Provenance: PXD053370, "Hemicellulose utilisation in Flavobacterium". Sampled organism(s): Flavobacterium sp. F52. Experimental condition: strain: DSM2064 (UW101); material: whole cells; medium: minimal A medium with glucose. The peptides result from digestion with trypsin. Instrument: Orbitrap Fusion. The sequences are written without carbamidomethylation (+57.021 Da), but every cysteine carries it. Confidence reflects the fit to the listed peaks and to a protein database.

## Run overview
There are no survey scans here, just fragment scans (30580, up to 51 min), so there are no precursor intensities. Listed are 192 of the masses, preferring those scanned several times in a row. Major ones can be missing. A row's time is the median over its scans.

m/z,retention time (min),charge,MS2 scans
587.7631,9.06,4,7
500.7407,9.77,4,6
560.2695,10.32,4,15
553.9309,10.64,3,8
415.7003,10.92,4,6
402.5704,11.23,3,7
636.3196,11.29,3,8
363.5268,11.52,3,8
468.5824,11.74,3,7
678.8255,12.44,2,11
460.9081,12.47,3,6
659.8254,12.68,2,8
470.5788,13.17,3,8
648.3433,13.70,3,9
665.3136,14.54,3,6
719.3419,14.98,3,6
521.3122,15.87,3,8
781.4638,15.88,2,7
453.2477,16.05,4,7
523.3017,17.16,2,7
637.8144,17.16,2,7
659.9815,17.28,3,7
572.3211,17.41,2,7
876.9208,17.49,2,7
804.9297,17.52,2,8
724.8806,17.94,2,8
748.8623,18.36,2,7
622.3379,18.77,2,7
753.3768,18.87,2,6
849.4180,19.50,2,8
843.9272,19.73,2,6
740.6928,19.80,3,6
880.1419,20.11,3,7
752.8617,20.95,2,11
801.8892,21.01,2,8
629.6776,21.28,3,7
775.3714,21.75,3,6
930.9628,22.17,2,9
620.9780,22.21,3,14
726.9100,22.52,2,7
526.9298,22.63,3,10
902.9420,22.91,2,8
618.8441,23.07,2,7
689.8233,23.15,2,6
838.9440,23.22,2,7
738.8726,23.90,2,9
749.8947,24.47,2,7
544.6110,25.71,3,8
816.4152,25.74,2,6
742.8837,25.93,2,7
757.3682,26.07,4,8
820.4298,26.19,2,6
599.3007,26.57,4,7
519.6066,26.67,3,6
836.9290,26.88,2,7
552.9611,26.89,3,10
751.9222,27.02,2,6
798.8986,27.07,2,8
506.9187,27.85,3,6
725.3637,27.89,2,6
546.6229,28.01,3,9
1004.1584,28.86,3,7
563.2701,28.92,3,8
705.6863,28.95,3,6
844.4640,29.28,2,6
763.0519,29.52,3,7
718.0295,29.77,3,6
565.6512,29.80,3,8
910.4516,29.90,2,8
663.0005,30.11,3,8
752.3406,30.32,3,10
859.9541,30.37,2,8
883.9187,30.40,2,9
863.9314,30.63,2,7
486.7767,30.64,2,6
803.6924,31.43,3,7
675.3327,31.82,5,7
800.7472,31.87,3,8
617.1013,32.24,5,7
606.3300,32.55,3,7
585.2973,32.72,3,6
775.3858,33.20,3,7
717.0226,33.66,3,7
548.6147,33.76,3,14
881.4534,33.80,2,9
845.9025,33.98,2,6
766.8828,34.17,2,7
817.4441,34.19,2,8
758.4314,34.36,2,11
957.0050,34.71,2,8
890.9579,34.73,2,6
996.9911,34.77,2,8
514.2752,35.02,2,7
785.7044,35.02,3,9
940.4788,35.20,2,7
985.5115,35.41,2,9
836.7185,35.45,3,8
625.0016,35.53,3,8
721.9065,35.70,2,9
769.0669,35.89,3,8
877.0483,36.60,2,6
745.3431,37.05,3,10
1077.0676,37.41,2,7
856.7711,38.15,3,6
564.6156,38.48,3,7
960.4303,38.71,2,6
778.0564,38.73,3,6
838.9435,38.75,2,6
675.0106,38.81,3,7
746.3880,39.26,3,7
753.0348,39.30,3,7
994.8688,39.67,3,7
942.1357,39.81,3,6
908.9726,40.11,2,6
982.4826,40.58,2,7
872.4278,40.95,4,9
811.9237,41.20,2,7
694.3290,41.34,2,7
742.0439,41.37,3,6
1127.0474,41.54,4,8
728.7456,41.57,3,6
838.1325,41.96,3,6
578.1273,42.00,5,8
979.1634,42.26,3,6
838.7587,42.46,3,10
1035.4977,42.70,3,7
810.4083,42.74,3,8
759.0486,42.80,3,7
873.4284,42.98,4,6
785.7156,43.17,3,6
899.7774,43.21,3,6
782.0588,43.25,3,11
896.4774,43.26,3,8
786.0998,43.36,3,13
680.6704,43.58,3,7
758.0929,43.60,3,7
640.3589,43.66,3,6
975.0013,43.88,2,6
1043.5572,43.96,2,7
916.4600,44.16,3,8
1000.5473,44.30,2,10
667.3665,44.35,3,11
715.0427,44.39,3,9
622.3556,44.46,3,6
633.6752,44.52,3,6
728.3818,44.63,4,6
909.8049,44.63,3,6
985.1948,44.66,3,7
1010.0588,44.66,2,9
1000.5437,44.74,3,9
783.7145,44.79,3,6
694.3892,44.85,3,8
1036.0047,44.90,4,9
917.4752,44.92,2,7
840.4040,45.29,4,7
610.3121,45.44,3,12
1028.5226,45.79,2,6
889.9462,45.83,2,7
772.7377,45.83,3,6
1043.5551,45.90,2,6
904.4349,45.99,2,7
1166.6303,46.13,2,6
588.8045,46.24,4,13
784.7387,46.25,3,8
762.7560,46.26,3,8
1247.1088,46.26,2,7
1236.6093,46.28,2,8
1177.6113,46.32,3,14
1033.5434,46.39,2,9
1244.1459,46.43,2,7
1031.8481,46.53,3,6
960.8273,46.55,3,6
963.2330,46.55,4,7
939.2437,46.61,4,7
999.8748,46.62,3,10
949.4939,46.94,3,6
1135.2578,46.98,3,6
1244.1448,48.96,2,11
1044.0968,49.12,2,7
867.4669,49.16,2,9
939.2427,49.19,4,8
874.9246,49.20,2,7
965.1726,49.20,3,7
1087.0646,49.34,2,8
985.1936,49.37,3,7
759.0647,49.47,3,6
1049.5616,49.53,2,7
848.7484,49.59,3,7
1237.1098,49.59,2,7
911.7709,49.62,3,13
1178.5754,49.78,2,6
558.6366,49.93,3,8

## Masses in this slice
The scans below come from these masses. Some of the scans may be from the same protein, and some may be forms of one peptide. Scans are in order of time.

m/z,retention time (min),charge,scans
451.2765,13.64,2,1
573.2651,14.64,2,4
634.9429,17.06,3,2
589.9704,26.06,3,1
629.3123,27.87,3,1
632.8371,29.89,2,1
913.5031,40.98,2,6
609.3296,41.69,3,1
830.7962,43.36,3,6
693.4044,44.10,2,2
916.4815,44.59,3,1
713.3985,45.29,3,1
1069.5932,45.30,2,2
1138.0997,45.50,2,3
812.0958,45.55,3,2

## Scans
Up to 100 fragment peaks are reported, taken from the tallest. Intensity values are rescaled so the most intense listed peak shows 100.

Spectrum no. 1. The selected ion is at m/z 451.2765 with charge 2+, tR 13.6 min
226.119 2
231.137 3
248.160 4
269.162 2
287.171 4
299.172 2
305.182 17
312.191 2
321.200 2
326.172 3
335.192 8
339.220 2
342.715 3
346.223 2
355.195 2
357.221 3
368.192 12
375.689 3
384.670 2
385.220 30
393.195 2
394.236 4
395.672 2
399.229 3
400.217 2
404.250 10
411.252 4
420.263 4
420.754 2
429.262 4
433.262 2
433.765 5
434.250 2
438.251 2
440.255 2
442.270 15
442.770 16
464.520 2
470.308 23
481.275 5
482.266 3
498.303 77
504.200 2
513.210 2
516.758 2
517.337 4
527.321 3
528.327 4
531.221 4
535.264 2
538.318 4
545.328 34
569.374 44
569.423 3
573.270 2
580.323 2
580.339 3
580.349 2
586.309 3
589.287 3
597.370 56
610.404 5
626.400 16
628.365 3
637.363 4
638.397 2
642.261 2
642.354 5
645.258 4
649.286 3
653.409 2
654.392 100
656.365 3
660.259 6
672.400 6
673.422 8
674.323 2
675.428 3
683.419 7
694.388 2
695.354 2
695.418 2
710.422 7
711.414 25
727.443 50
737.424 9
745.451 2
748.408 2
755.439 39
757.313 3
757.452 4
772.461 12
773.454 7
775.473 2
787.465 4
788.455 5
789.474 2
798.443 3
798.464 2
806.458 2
Assigned peaks:
y2 +TK 248.16
y3 +G 305.18
y4 +V 404.25
y5 +L 517.34
y7 +VE 745.45
b3 +RVE 385.22
b4 +L 498.30
b5 +V 597.37
b6 +G 654.39
b7 +T 755.44
y2-NH3 231.14
y3-H2O 287.17
y6-H2O 628.37
b3-NH3 368.19
b4-NH3 481.28
b5-NH3 580.35
b6-NH3 637.36
b7-H2O 737.42
a3 357.22
a4 470.31
a5 569.37
a6 626.40
a7 727.44
precursor-H2O^2+ 442.27
precursor-H2O^2+ isotope 442.77
Top hit: RVELVGTK
Conf.: 99%
Competing matches: none

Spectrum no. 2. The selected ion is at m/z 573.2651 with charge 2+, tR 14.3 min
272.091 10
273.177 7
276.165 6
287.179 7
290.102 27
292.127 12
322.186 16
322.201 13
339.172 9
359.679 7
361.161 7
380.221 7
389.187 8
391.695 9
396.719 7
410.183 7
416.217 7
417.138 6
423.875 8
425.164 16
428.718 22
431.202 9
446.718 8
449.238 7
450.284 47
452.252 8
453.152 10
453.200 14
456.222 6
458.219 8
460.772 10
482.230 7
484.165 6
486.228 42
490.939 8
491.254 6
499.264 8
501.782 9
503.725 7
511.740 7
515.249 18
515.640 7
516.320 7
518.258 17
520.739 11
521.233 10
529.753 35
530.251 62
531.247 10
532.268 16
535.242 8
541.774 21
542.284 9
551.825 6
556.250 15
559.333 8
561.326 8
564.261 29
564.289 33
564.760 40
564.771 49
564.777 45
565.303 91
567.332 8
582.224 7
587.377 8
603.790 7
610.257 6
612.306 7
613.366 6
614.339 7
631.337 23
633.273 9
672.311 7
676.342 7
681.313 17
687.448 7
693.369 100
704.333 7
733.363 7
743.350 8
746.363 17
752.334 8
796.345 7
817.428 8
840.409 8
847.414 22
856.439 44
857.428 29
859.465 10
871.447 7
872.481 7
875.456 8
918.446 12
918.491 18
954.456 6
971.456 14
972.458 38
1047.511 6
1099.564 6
Assigned peaks:
y2 +FR 322.19
y3 +K 450.28
y4 +D 565.30
y5 +Q 693.37
y6 +Y 856.44
y6^2+ 428.72
y7 +D 971.46
y7^2+ 486.23
y8^2+ +S 529.75
b3 +SSD 290.10
y5-NH3 676.34
y8-H2O^2+ 520.74
y8-NH3^2+ 521.23
b3-H2O 272.09
precursor-H2O^2+ 564.26
precursor-NH3^2+ 564.76
Top hit: SSDYQDKFR
Conf.: 99%
Competing matches: none

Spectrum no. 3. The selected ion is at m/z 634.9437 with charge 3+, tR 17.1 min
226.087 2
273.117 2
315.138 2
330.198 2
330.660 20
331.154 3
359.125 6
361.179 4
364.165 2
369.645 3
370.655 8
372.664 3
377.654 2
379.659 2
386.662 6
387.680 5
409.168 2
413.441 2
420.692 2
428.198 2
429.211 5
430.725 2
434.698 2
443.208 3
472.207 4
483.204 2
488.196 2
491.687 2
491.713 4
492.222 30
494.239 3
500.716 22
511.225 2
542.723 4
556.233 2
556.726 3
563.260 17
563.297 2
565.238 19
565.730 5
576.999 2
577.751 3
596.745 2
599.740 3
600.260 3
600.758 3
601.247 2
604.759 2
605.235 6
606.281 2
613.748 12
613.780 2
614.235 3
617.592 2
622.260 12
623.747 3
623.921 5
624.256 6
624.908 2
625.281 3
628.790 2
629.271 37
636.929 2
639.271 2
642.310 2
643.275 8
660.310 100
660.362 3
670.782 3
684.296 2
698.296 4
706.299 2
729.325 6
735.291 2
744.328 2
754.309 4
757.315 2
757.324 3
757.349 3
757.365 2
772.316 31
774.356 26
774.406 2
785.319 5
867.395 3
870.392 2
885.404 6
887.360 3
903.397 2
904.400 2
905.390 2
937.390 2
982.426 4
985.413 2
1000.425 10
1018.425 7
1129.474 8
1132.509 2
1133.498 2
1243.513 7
Assigned peaks:
y3 +ADR 361.18
y4 +M 492.22
y5 +A 563.26
y6 +P 660.31
y6^2+ 330.66
y7 +N 774.36
y7^2+ 387.68
y8 +E 903.40
y9 +D 1018.43
b5 643.28
b6 +E 772.32
b6^2+ 386.66
b7 +I 885.40
b7^2+ 443.21
b8 +D 1000.43
b8^2+ 500.72
b9 +E 1129.47
b9^2+ 565.24
b10 +N 1243.51
b10^2+ 622.26
b11^2+ +P 670.78
b12^2+ +A 706.30
y2-NH3 273.12
y6-H2O 642.31
y7-NH3 757.32
b4-H2O 511.23
b6-H2O 754.31
b6-H2O^2+ 377.65
b7-H2O 867.40
b7-NH3^2+ 434.70
b8-H2O 982.43
b8-H2O^2+ 491.71
b9-H2O^2+ 556.23
b9-NH3^2+ 556.73
b10-NH3^2+ 613.75
a6 744.33
precursor-NH3^3+ 629.27
y8 isotope 904.40
Top hit: ENRENEIDENPAMADR
Conf.: 99%
Competing matches: none

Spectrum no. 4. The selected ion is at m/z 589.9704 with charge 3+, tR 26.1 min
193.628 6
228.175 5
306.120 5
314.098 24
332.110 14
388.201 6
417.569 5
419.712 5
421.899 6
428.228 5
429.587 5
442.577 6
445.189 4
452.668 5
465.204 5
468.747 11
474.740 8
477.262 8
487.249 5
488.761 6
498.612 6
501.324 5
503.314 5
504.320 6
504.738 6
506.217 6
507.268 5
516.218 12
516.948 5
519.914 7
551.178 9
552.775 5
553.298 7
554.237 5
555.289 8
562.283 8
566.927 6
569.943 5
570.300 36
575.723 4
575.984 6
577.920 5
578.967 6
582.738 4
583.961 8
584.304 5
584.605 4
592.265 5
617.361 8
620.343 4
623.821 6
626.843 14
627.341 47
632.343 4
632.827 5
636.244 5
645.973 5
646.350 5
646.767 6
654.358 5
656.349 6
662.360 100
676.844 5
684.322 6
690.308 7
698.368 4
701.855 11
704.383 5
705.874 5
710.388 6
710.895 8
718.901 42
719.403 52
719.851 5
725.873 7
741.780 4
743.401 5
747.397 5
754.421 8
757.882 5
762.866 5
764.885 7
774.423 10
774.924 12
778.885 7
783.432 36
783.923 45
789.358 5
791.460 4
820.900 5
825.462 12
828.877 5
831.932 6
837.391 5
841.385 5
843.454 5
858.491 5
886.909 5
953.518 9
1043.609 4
Assigned peaks:
y4 503.31
y5 +N 617.36
y6 +H 754.42
y7 +A 825.46
y8 +Q 953.52
y8^2+ 477.26
y9^2+ +W 570.30
y10^2+ +L 626.84
y11^2+ +A 662.36
y12^2+ +L 718.90
y13^2+ +E 783.43
b3 +DSE 332.11
b4 +L 445.19
y8-NH3^2+ 468.75
y12-NH3^2+ 710.39
y13-H2O^2+ 774.42
y13-NH3^2+ 774.92
b3-H2O 314.10
precursor-H2O^3+ 583.96
precursor-NH3^3+ 584.30
int(LWQ) 428.23
y12-NH3^2+ isotope 710.90
y12^2+ isotope 719.40
Top hit: DSELALWQAHNVEKK
Conf.: 99%
Competing matches: none

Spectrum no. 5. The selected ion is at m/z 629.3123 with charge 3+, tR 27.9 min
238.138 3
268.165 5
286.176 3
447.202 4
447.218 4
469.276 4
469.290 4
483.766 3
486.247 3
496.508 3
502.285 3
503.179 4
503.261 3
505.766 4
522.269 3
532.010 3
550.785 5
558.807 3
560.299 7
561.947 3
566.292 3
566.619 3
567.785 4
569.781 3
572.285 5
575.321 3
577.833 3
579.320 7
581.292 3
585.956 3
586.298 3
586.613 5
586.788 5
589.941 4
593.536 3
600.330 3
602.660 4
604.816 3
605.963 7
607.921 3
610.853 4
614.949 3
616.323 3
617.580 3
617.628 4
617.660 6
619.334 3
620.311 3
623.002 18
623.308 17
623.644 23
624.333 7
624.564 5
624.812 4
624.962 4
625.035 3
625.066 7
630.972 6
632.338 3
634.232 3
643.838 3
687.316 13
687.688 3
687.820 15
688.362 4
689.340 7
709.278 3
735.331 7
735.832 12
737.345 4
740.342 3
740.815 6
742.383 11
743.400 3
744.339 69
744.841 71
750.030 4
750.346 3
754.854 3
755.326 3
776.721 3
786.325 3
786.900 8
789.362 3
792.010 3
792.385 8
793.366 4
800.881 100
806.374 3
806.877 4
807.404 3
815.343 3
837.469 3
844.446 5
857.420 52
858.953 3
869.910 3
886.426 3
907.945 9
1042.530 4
Assigned peaks:
y5 579.32
y6 +Y 742.38
y7 +D 857.42
y9 +GK 1042.53
y10^2+ +E 586.30
y12^2+ +DS 687.32
y13^2+ +N 744.34
y14^2+ +I 800.88
y16^2+ +TI 907.95
b3 +ATI 286.18
y13-H2O^2+ 735.33
y13-NH3^2+ 735.83
b3-H2O 268.17
precursor-H2O^3+ 623.31
precursor-NH3^3+ 623.64
y12^2+ isotope 687.82
y13^2+ isotope 744.84
Top hit: ATIINDSEGKDYGTVFR
Conf.: 99%
Competing matches: none

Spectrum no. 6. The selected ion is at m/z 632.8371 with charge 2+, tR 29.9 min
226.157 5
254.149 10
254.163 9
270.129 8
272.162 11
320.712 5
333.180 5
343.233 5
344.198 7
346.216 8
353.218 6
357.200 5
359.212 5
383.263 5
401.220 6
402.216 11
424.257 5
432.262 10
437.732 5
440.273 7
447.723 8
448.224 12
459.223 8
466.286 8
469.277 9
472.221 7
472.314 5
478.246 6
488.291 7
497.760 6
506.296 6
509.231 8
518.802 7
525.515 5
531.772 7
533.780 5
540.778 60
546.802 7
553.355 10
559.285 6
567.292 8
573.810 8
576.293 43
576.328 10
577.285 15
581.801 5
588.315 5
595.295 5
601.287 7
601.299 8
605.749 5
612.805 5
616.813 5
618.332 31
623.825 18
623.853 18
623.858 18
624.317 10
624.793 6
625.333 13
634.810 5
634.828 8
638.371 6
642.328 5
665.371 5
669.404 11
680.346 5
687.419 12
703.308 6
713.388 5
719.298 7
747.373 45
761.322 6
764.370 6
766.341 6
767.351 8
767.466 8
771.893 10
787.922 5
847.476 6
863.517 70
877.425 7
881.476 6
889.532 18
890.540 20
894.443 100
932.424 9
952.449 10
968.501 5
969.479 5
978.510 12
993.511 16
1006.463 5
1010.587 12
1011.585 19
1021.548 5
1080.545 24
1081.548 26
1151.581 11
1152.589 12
Assigned peaks:
y4 618.33
y5 +E 747.37
y6 +F 894.44
y6^2+ 447.72
y7 +V 993.51
y8 +S 1080.55
y8^2+ 540.78
y9 +A 1151.58
y9^2+ 576.29
b3 +IAS 272.16
y4-NH3 601.30
y6-NH3 877.43
y8-H2O^2+ 531.77
y9-H2O^2+ 567.29
b3-H2O 254.15
b4-H2O 353.22
precursor-H2O^2+ 623.83
precursor-NH3^2+ 624.32
y8 isotope 1081.55
y9 isotope 1152.59
Top hit: IASVFEEWRK
Conf.: 99%
Competing matches: none

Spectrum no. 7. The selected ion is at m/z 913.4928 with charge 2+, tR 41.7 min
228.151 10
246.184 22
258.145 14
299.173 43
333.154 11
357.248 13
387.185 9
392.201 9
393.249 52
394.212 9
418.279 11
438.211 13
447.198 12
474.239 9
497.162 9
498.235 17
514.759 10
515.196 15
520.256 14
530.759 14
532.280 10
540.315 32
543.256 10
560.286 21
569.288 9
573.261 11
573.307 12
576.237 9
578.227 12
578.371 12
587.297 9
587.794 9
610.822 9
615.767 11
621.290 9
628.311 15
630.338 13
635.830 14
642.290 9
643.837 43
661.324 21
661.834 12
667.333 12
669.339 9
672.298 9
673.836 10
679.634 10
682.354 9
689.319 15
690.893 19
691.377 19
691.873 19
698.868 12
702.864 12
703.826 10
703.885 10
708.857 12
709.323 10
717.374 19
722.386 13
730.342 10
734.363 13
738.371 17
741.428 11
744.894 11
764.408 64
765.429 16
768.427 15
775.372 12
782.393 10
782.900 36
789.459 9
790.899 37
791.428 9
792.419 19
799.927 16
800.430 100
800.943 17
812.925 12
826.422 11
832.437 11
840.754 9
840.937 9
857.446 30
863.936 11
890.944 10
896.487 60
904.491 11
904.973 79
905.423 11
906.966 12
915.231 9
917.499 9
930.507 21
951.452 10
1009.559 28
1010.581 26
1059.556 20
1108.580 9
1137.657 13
Assigned peaks:
y2 +VK 246.18
y3 +F 393.25
y4 +F 540.32
y7 +ENL 896.49
y8 +L 1009.56
y9 +K 1137.66
y11^2+ +NE 690.89
y12^2+ +F 764.41
y13^2+ +A 799.93
b3 +INA 299.17
b5 +FN 560.29
b6 +E 689.32
b8 +KL 930.51
b9 +E 1059.56
b10^2+ +N 587.30
b11^2+ +L 643.84
b12^2+ +F 717.37
b13^2+ +F 790.90
y11-NH3^2+ 682.35
y13-NH3^2+ 791.43
b5-NH3 543.26
b6-NH3 672.30
b12-NH3^2+ 708.86
b13-NH3^2+ 782.39
a6 661.32
precursor-H2O^2+ 904.49
precursor-NH3^2+ 904.97
int(EK) 258.15
int(NAF) 333.15
int(FFV) 394.21
int(NAFN) 447.20
b10^2+ isotope 587.79
Top hit: INAFNEKLENLFFVK
Conf.: 99%
Competing matches: none

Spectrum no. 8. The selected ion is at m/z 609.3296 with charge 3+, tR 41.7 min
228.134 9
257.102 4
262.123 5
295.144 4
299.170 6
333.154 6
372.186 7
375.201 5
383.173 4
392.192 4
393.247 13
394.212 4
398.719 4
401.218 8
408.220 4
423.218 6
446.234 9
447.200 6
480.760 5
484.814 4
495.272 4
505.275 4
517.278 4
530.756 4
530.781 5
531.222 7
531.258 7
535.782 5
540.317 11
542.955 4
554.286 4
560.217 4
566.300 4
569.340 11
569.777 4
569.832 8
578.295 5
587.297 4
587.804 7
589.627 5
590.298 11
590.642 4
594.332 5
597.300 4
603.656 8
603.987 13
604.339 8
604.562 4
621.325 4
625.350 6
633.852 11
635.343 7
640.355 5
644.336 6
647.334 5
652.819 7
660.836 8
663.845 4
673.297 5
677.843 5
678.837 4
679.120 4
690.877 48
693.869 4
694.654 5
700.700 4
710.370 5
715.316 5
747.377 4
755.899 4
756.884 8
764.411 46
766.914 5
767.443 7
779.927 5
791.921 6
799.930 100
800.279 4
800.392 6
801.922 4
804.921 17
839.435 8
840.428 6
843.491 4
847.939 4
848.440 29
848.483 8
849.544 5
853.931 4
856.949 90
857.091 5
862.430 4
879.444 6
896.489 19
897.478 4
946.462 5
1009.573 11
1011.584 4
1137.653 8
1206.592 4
The same neutral mass as scan 7, in a different charge state and at about the same time. Recurring here: that scan's y3, y4, y7, y8, y9, y11^2+, y12^2+ and y13^2+.
Assigned peaks:
y3 +FVK 393.25
y4 +F 540.32
y6 +NL 767.44
y7 +E 896.49
y8 +L 1009.57
y9 +K 1137.65
y9^2+ 569.34
y10^2+ +E 633.85
y11^2+ +N 690.88
y12^2+ +F 764.41
y13^2+ +A 799.93
y14^2+ +N 856.95
b2 +IN 228.13
b3 +A 299.17
b4 +F 446.23
b10^2+ 587.30
b14^2+ 840.43
y7-NH3 879.44
y10-NH3^2+ 625.35
y12-NH3^2+ 755.90
y14-H2O^2+ 847.94
y14-NH3^2+ 848.44
b7-NH3 800.39
b10-H2O^2+ 578.30
precursor-NH3^3+ 603.66
int(FF) 295.14
int(NAF) 333.15
int(NEK) 372.19
int(NLF) 375.20
int(FFV) 394.21
int(NAFN) 447.20
precursor-NH3^3+ isotope 603.99
Top hit: INAFNEKLENLFFVK
Conf.: 99%
Competing matches: none

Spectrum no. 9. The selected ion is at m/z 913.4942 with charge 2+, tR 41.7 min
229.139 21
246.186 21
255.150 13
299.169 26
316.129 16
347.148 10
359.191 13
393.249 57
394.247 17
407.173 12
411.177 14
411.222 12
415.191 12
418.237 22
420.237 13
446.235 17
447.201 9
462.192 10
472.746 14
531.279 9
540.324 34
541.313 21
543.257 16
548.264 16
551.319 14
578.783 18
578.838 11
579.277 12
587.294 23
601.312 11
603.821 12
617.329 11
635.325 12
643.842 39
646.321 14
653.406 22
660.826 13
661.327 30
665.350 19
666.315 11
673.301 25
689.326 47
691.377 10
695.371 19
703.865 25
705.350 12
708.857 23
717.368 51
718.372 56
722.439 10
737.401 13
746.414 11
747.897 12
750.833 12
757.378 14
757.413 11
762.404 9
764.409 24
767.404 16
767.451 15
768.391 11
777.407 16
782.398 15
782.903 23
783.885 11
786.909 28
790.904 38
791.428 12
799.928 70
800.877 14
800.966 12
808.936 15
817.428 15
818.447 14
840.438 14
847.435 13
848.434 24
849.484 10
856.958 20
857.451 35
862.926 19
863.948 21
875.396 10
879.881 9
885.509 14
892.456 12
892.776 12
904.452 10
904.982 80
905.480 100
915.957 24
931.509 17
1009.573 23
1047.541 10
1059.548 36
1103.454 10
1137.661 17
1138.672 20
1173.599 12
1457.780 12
The same precursor as scan 7 and at about the same time. Recurring here: scan 7's b13^2+, y2, y3, y4, y8, y9, y12^2+ and y13^2+.
Assigned peaks:
y2 +VK 246.19
y3 +F 393.25
y4 +F 540.32
y5 +L 653.41
y6 +N 767.45
y8 +LE 1009.57
y9 +K 1137.66
y12^2+ +FNE 764.41
y13^2+ +A 799.93
y14^2+ +N 856.96
b3 +INA 299.17
b4 +F 446.24
b6 +NE 689.33
b7 +K 817.43
b9 +LE 1059.55
b10 +N 1173.60
b10^2+ 587.29
b11^2+ +L 643.84
b12^2+ +F 717.37
b13^2+ +F 790.90
b14^2+ +V 840.44
y13-NH3^2+ 791.43
y14-NH3^2+ 848.43
b5-NH3 543.26
b10-NH3^2+ 578.78
b11-NH3^2+ 635.33
b12-NH3^2+ 708.86
b13-NH3^2+ 782.40
a6 661.33
precursor-NH3^2+ 904.98
int(NAFN) 447.20
b13-NH3^2+ isotope 782.90
precursor-NH3^2+ isotope 905.48
y9 isotope 1138.67
Top hit: INAFNEKLENLFFVK
Conf.: 99%
Competing matches: none

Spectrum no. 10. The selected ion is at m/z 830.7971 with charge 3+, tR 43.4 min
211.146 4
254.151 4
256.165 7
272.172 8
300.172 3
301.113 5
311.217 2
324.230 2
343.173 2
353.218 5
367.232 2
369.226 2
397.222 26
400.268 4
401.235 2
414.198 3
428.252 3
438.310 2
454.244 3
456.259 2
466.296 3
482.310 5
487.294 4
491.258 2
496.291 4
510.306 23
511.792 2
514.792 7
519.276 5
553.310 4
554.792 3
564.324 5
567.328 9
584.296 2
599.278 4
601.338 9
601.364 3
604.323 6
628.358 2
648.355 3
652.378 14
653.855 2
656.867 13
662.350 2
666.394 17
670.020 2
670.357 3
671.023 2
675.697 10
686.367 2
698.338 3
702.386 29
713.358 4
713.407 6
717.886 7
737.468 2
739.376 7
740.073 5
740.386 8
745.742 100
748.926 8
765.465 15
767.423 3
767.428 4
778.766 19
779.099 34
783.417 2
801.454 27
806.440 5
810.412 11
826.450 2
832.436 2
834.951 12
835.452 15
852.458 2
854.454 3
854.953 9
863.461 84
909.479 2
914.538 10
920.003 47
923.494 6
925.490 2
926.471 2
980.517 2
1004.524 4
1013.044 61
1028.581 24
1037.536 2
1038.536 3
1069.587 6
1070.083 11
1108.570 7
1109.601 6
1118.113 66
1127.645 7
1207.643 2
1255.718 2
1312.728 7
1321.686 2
Assigned peaks:
y2 +PR 272.17
y3 +K 400.27
y4 +S 487.29
y5 +N 601.34
y6 +T 702.39
y7 +V 801.45
y7^2+ 401.24
y8 +I 914.54
y9 +N 1028.58
y9^2+ 514.79
y10 +V 1127.65
y10^2+ 564.32
y12 +GA 1255.72
y12^2+ 628.36
y13 +G 1312.73
y13^2+ 656.87
y14^2+ +L 713.41
y15^2+ +A 748.93
y16^2+ +D 806.44
y17^2+ +G 834.95
y18^2+ +G 863.46
y19^2+ +L 920.00
y20^2+ +W 1013.04
y21^2+ +I 1069.59
y22^2+ +P 1118.11
y22^3+ 745.74
y23^3+ +V 778.77
b3 +GVV 256.17
b4 +P 353.22
b5 +I 466.30
b6 +W 652.38
b7 +L 765.47
y13-NH3^2+ 648.36
y18-H2O^2+ 854.45
y18-NH3^2+ 854.95
y20-NH3^2+ 1004.52
y22-NH3^2+ 1109.60
a7 737.47
int(IW) 300.17
int(GGDA) 301.11
int(PIW) 397.22
int(NIVT) 428.25
int(VPIW) 496.29
int(PIWL) 510.31
int(PIWLG) 567.33
y23^3+ isotope 779.10
y17^2+ isotope 835.45
y21^2+ isotope 1070.08
Top hit: GVVPIWLGGDALGGAVNIVTNSKPR
Conf.: 99%
Competing matches: none

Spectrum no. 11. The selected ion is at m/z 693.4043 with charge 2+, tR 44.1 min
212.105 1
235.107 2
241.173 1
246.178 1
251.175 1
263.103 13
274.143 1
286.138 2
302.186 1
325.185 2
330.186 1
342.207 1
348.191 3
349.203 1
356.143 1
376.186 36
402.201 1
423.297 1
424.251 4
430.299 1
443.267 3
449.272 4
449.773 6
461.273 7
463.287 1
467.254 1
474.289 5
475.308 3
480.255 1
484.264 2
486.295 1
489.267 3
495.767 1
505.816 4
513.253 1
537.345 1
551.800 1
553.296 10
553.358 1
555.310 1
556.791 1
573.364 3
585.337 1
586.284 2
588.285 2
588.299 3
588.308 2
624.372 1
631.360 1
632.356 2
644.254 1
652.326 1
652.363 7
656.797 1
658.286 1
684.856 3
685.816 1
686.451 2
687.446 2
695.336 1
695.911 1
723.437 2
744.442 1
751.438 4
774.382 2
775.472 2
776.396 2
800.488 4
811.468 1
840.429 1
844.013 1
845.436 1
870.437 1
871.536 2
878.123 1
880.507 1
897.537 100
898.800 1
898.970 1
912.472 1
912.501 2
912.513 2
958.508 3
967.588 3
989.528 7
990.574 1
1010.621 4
Assigned peaks:
y2 +VK 246.18
y4 +EV 474.29
y5 +V 573.36
y6 +L 686.45
y7 +N 800.49
y8 +P 897.54
y8^2+ 449.27
y9 +I 1010.62
y9^2+ 505.82
b2 +FD 263.10
b3 +L 376.19
b4 +I 489.27
b8 912.51
y8-NH3 880.51
y10-H2O^2+ 553.36
a2 235.11
a3 348.19
a4 461.27
int(IPN) 325.19
int(PNLV) 424.25
int(PNLVE) 553.30
int(PNLVEV) 652.36
Top hit: FDLIPNLVEVVK
Conf.: 99%
Competing matches: none

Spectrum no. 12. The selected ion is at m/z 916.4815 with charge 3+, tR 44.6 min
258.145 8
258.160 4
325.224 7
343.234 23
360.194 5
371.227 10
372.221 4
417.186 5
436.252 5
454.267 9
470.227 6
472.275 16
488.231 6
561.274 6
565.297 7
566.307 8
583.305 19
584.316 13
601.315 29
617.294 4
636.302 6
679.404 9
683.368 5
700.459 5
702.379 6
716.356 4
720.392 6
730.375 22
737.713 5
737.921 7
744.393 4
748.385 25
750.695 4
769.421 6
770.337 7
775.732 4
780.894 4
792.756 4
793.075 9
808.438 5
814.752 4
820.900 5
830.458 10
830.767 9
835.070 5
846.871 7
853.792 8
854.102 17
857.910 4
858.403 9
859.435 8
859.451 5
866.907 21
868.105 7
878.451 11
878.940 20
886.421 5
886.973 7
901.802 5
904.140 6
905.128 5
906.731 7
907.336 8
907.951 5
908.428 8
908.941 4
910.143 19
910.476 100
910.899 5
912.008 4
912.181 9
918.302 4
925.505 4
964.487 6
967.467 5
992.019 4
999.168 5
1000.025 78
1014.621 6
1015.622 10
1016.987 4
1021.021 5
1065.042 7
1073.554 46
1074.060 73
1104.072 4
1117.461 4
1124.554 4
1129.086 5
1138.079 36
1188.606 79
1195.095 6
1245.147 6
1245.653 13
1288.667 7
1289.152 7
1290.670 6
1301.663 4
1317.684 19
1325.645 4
Assigned peaks: nothing assigned
Top hit: no confident match
Seems to contain ions of: LGSITEFPENWDKNTVTNLLDLVK [z=3] - b3 258.15, b4 371.23, b5 472.28, b6 601.32, y6 700.46, b7 748.39, y9 1014.62

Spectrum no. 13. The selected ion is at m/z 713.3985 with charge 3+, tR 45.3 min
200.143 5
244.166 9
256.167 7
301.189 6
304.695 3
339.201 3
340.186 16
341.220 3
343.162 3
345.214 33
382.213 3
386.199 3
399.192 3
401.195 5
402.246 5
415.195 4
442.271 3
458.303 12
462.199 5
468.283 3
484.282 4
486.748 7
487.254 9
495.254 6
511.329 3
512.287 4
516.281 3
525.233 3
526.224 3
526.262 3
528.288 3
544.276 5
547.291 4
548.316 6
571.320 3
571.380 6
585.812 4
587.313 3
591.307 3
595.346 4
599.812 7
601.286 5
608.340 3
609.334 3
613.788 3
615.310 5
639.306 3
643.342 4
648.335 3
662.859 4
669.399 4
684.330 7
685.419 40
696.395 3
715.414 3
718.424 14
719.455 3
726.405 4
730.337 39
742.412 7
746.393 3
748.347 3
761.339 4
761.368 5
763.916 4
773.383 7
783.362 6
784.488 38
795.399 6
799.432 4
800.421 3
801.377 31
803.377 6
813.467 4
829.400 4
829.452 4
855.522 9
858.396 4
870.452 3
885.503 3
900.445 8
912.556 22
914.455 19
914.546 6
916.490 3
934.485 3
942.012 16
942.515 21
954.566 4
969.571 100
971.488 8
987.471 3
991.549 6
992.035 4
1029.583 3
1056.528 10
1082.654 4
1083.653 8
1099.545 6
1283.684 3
Assigned peaks:
y2 +PK 244.17
y3 +T 345.21
y4 +I 458.30
y5 +L 571.38
y6 +N 685.42
y7 +V 784.49
y8 +A 855.52
y9 +G 912.56
y10 +G 969.57
y11 +L 1082.65
y19^2+ 942.01
y20^2+ +V 991.55
b3 +GVV 256.17
b6 +PIE 595.35
b7 +F 742.41
b8 +G 799.43
b11 +ADA 1056.53
b14 +LGG 1283.68
y16-NH3^2+ 763.92
int(PIE) 340.19
int(NLI) 341.22
int(PIEF) 487.25
int(PIEFG) 544.28
int(PIEFGA) 615.31
y19^2+ isotope 942.52
Top hit: GVVPIEFGADALGGAVNLITPK
Conf.: 99%
Competing matches: none

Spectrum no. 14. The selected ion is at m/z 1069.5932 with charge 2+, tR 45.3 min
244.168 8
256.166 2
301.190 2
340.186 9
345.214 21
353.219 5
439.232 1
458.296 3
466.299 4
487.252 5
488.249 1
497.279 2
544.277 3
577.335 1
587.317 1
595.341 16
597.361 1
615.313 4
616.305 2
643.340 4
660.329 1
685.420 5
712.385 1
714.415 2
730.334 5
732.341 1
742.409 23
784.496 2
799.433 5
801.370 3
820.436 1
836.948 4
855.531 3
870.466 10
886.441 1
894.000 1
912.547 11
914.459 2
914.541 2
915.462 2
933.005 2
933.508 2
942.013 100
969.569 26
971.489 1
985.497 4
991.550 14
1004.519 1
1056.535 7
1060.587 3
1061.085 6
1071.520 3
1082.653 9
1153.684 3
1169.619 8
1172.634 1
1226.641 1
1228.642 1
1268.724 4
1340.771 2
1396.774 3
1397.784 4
The same neutral mass as scan 13, in a different charge state and at about the same time. Shared peaks include scan 13's y6, y7, y8, y9, y10, y11, y19^2+ and y20^2+.
Assigned peaks:
y2 +PK 244.17
y3 +T 345.21
y4 +I 458.30
y6 +NL 685.42
y7 +V 784.50
y8 +A 855.53
y9 +G 912.55
y10 +G 969.57
y11 +L 1082.65
y12 +A 1153.68
y13 +D 1268.72
y15 +GA 1396.77
y17^2+ +EF 836.95
y19^2+ +PI 942.01
y20^2+ +V 991.55
b3 +GVV 256.17
b4 +P 353.22
b5 +I 466.30
b6 +E 595.34
b7 +F 742.41
b8 +G 799.43
b9 +A 870.47
b10 +D 985.50
b11 +A 1056.54
b12 +L 1169.62
b13 +G 1226.64
y19-H2O^2+ 933.01
y19-NH3^2+ 933.51
b6-H2O 577.34
a7 714.42
precursor-H2O^2+ 1060.59
precursor-NH3^2+ 1061.09
int(PIE) 340.19
int(PIEF) 487.25
int(PIEFG) 544.28
int(PIEFGA) 615.31
y15 isotope 1397.78
Top hit: GVVPIEFGADALGGAVNLITPK
Conf.: 99%
Competing matches: none

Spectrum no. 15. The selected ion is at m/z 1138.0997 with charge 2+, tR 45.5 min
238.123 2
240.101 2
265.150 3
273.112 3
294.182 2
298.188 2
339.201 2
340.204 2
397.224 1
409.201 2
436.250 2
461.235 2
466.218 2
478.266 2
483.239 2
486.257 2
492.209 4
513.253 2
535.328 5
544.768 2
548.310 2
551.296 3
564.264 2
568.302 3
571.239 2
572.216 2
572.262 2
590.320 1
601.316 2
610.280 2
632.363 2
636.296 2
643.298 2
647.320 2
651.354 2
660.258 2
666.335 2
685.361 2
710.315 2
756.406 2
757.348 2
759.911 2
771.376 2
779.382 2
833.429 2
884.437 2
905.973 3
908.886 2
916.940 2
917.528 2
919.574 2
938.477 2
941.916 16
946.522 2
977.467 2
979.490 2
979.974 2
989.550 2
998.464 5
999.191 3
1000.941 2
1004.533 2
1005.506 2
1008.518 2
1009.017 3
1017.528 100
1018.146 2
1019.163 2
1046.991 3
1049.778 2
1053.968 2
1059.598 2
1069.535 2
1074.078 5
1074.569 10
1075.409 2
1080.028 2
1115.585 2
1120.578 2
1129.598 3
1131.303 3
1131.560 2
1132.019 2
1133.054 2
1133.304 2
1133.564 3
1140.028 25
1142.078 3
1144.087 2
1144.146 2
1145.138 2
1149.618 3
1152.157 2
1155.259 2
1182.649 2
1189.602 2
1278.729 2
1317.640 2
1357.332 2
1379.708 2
Assigned peaks:
y5 548.31
y8 +DIG 833.43
y9 +L 946.52
y10 +L 1059.60
y19^2+ 1017.53
y20^2+ +I 1074.08
b4 339.20
b5 +P 436.25
b6 +V 535.33
b9 +DYA 884.44
b11 +NA 1069.54
y19-H2O^2+ 1008.52
y19-NH3^2+ 1009.02
precursor-NH3^2+ 1129.60
int(PPV) 294.18
Top hit: GAIPPVDYANAFLLDIGAQTTK
Conf.: 99%
Competing matches: none

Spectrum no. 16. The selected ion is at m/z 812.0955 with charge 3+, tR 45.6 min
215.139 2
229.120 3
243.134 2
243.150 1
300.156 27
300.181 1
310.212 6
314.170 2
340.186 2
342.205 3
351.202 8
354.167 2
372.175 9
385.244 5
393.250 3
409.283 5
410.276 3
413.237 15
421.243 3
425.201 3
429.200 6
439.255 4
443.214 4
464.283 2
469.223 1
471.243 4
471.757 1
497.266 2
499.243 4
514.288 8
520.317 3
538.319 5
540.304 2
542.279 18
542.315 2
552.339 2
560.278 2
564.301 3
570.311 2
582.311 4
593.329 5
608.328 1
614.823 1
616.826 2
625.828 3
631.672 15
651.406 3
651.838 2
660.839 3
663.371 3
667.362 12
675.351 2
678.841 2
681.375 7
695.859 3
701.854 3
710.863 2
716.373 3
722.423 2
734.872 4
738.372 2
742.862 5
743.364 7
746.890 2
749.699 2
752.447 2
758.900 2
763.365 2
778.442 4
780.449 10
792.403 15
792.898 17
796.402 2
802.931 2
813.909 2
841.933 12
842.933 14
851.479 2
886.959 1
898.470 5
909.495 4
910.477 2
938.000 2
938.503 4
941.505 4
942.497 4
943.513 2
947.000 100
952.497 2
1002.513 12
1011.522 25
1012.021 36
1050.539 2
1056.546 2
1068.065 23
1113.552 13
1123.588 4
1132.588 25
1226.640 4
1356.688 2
Assigned peaks:
y3 +FGK 351.20
y4 +L 464.28
y5 +E 593.33
y7 +GK 778.44
y8 +Y 941.51
y9 +D 1056.55
y10 +G 1113.55
y11 +L 1226.64
y13^2+ +EE 742.86
y14^2+ +V 792.40
y15^2+ +V 841.93
y16^2+ +L 898.47
y17^2+ +P 947.00
y18^2+ +E 1011.52
y19^2+ +L 1068.07
y20^2+ +E 1132.59
b3 +AVE 300.16
b4 +L 413.24
b5 +E 542.28
b8 +PLV 851.48
y17-H2O^2+ 938.00
y18-H2O^2+ 1002.51
y20-H2O^2+ 1123.59
a4 385.24
a5 514.29
int(EL-CO) 215.14
int(EL) 243.13
int(PLV) 310.21
int(LEP) 340.19
int(ELE-H2O) 354.17
int(ELE) 372.18
int(PLVV) 409.28
int(EPLV) 439.26
int(VELE) 471.24
int(PLVVE) 538.32
int(PLVVEE) 667.36
y13^2+ isotope 743.36
y14^2+ isotope 792.90
y17-H2O^2+ isotope 938.50
y18^2+ isotope 1012.02
Top hit: AVELEPLVVEELGDYGKELFGK
Conf.: 99%
Competing matches: none

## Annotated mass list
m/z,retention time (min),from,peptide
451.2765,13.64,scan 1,RVELVGTK
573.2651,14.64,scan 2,SSDYQDKFR
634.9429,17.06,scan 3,ENRENEIDENPAMADR
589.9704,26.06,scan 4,DSELALWQAHNVEKK
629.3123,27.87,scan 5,ATIINDSEGKDYGTVFR
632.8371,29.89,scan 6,IASVFEEWRK
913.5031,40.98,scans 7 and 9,INAFNEKLENLFFVK
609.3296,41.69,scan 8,INAFNEKLENLFFVK
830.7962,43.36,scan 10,GVVPIWLGGDALGGAVNIVTNSKPR
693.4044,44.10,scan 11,FDLIPNLVEVVK
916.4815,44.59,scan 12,unknown
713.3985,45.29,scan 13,GVVPIEFGADALGGAVNLITPK
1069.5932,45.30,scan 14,GVVPIEFGADALGGAVNLITPK
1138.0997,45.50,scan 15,GAIPPVDYANAFLLDIGAQTTK
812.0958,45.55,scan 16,AVELEPLVVEELGDYGKELFGK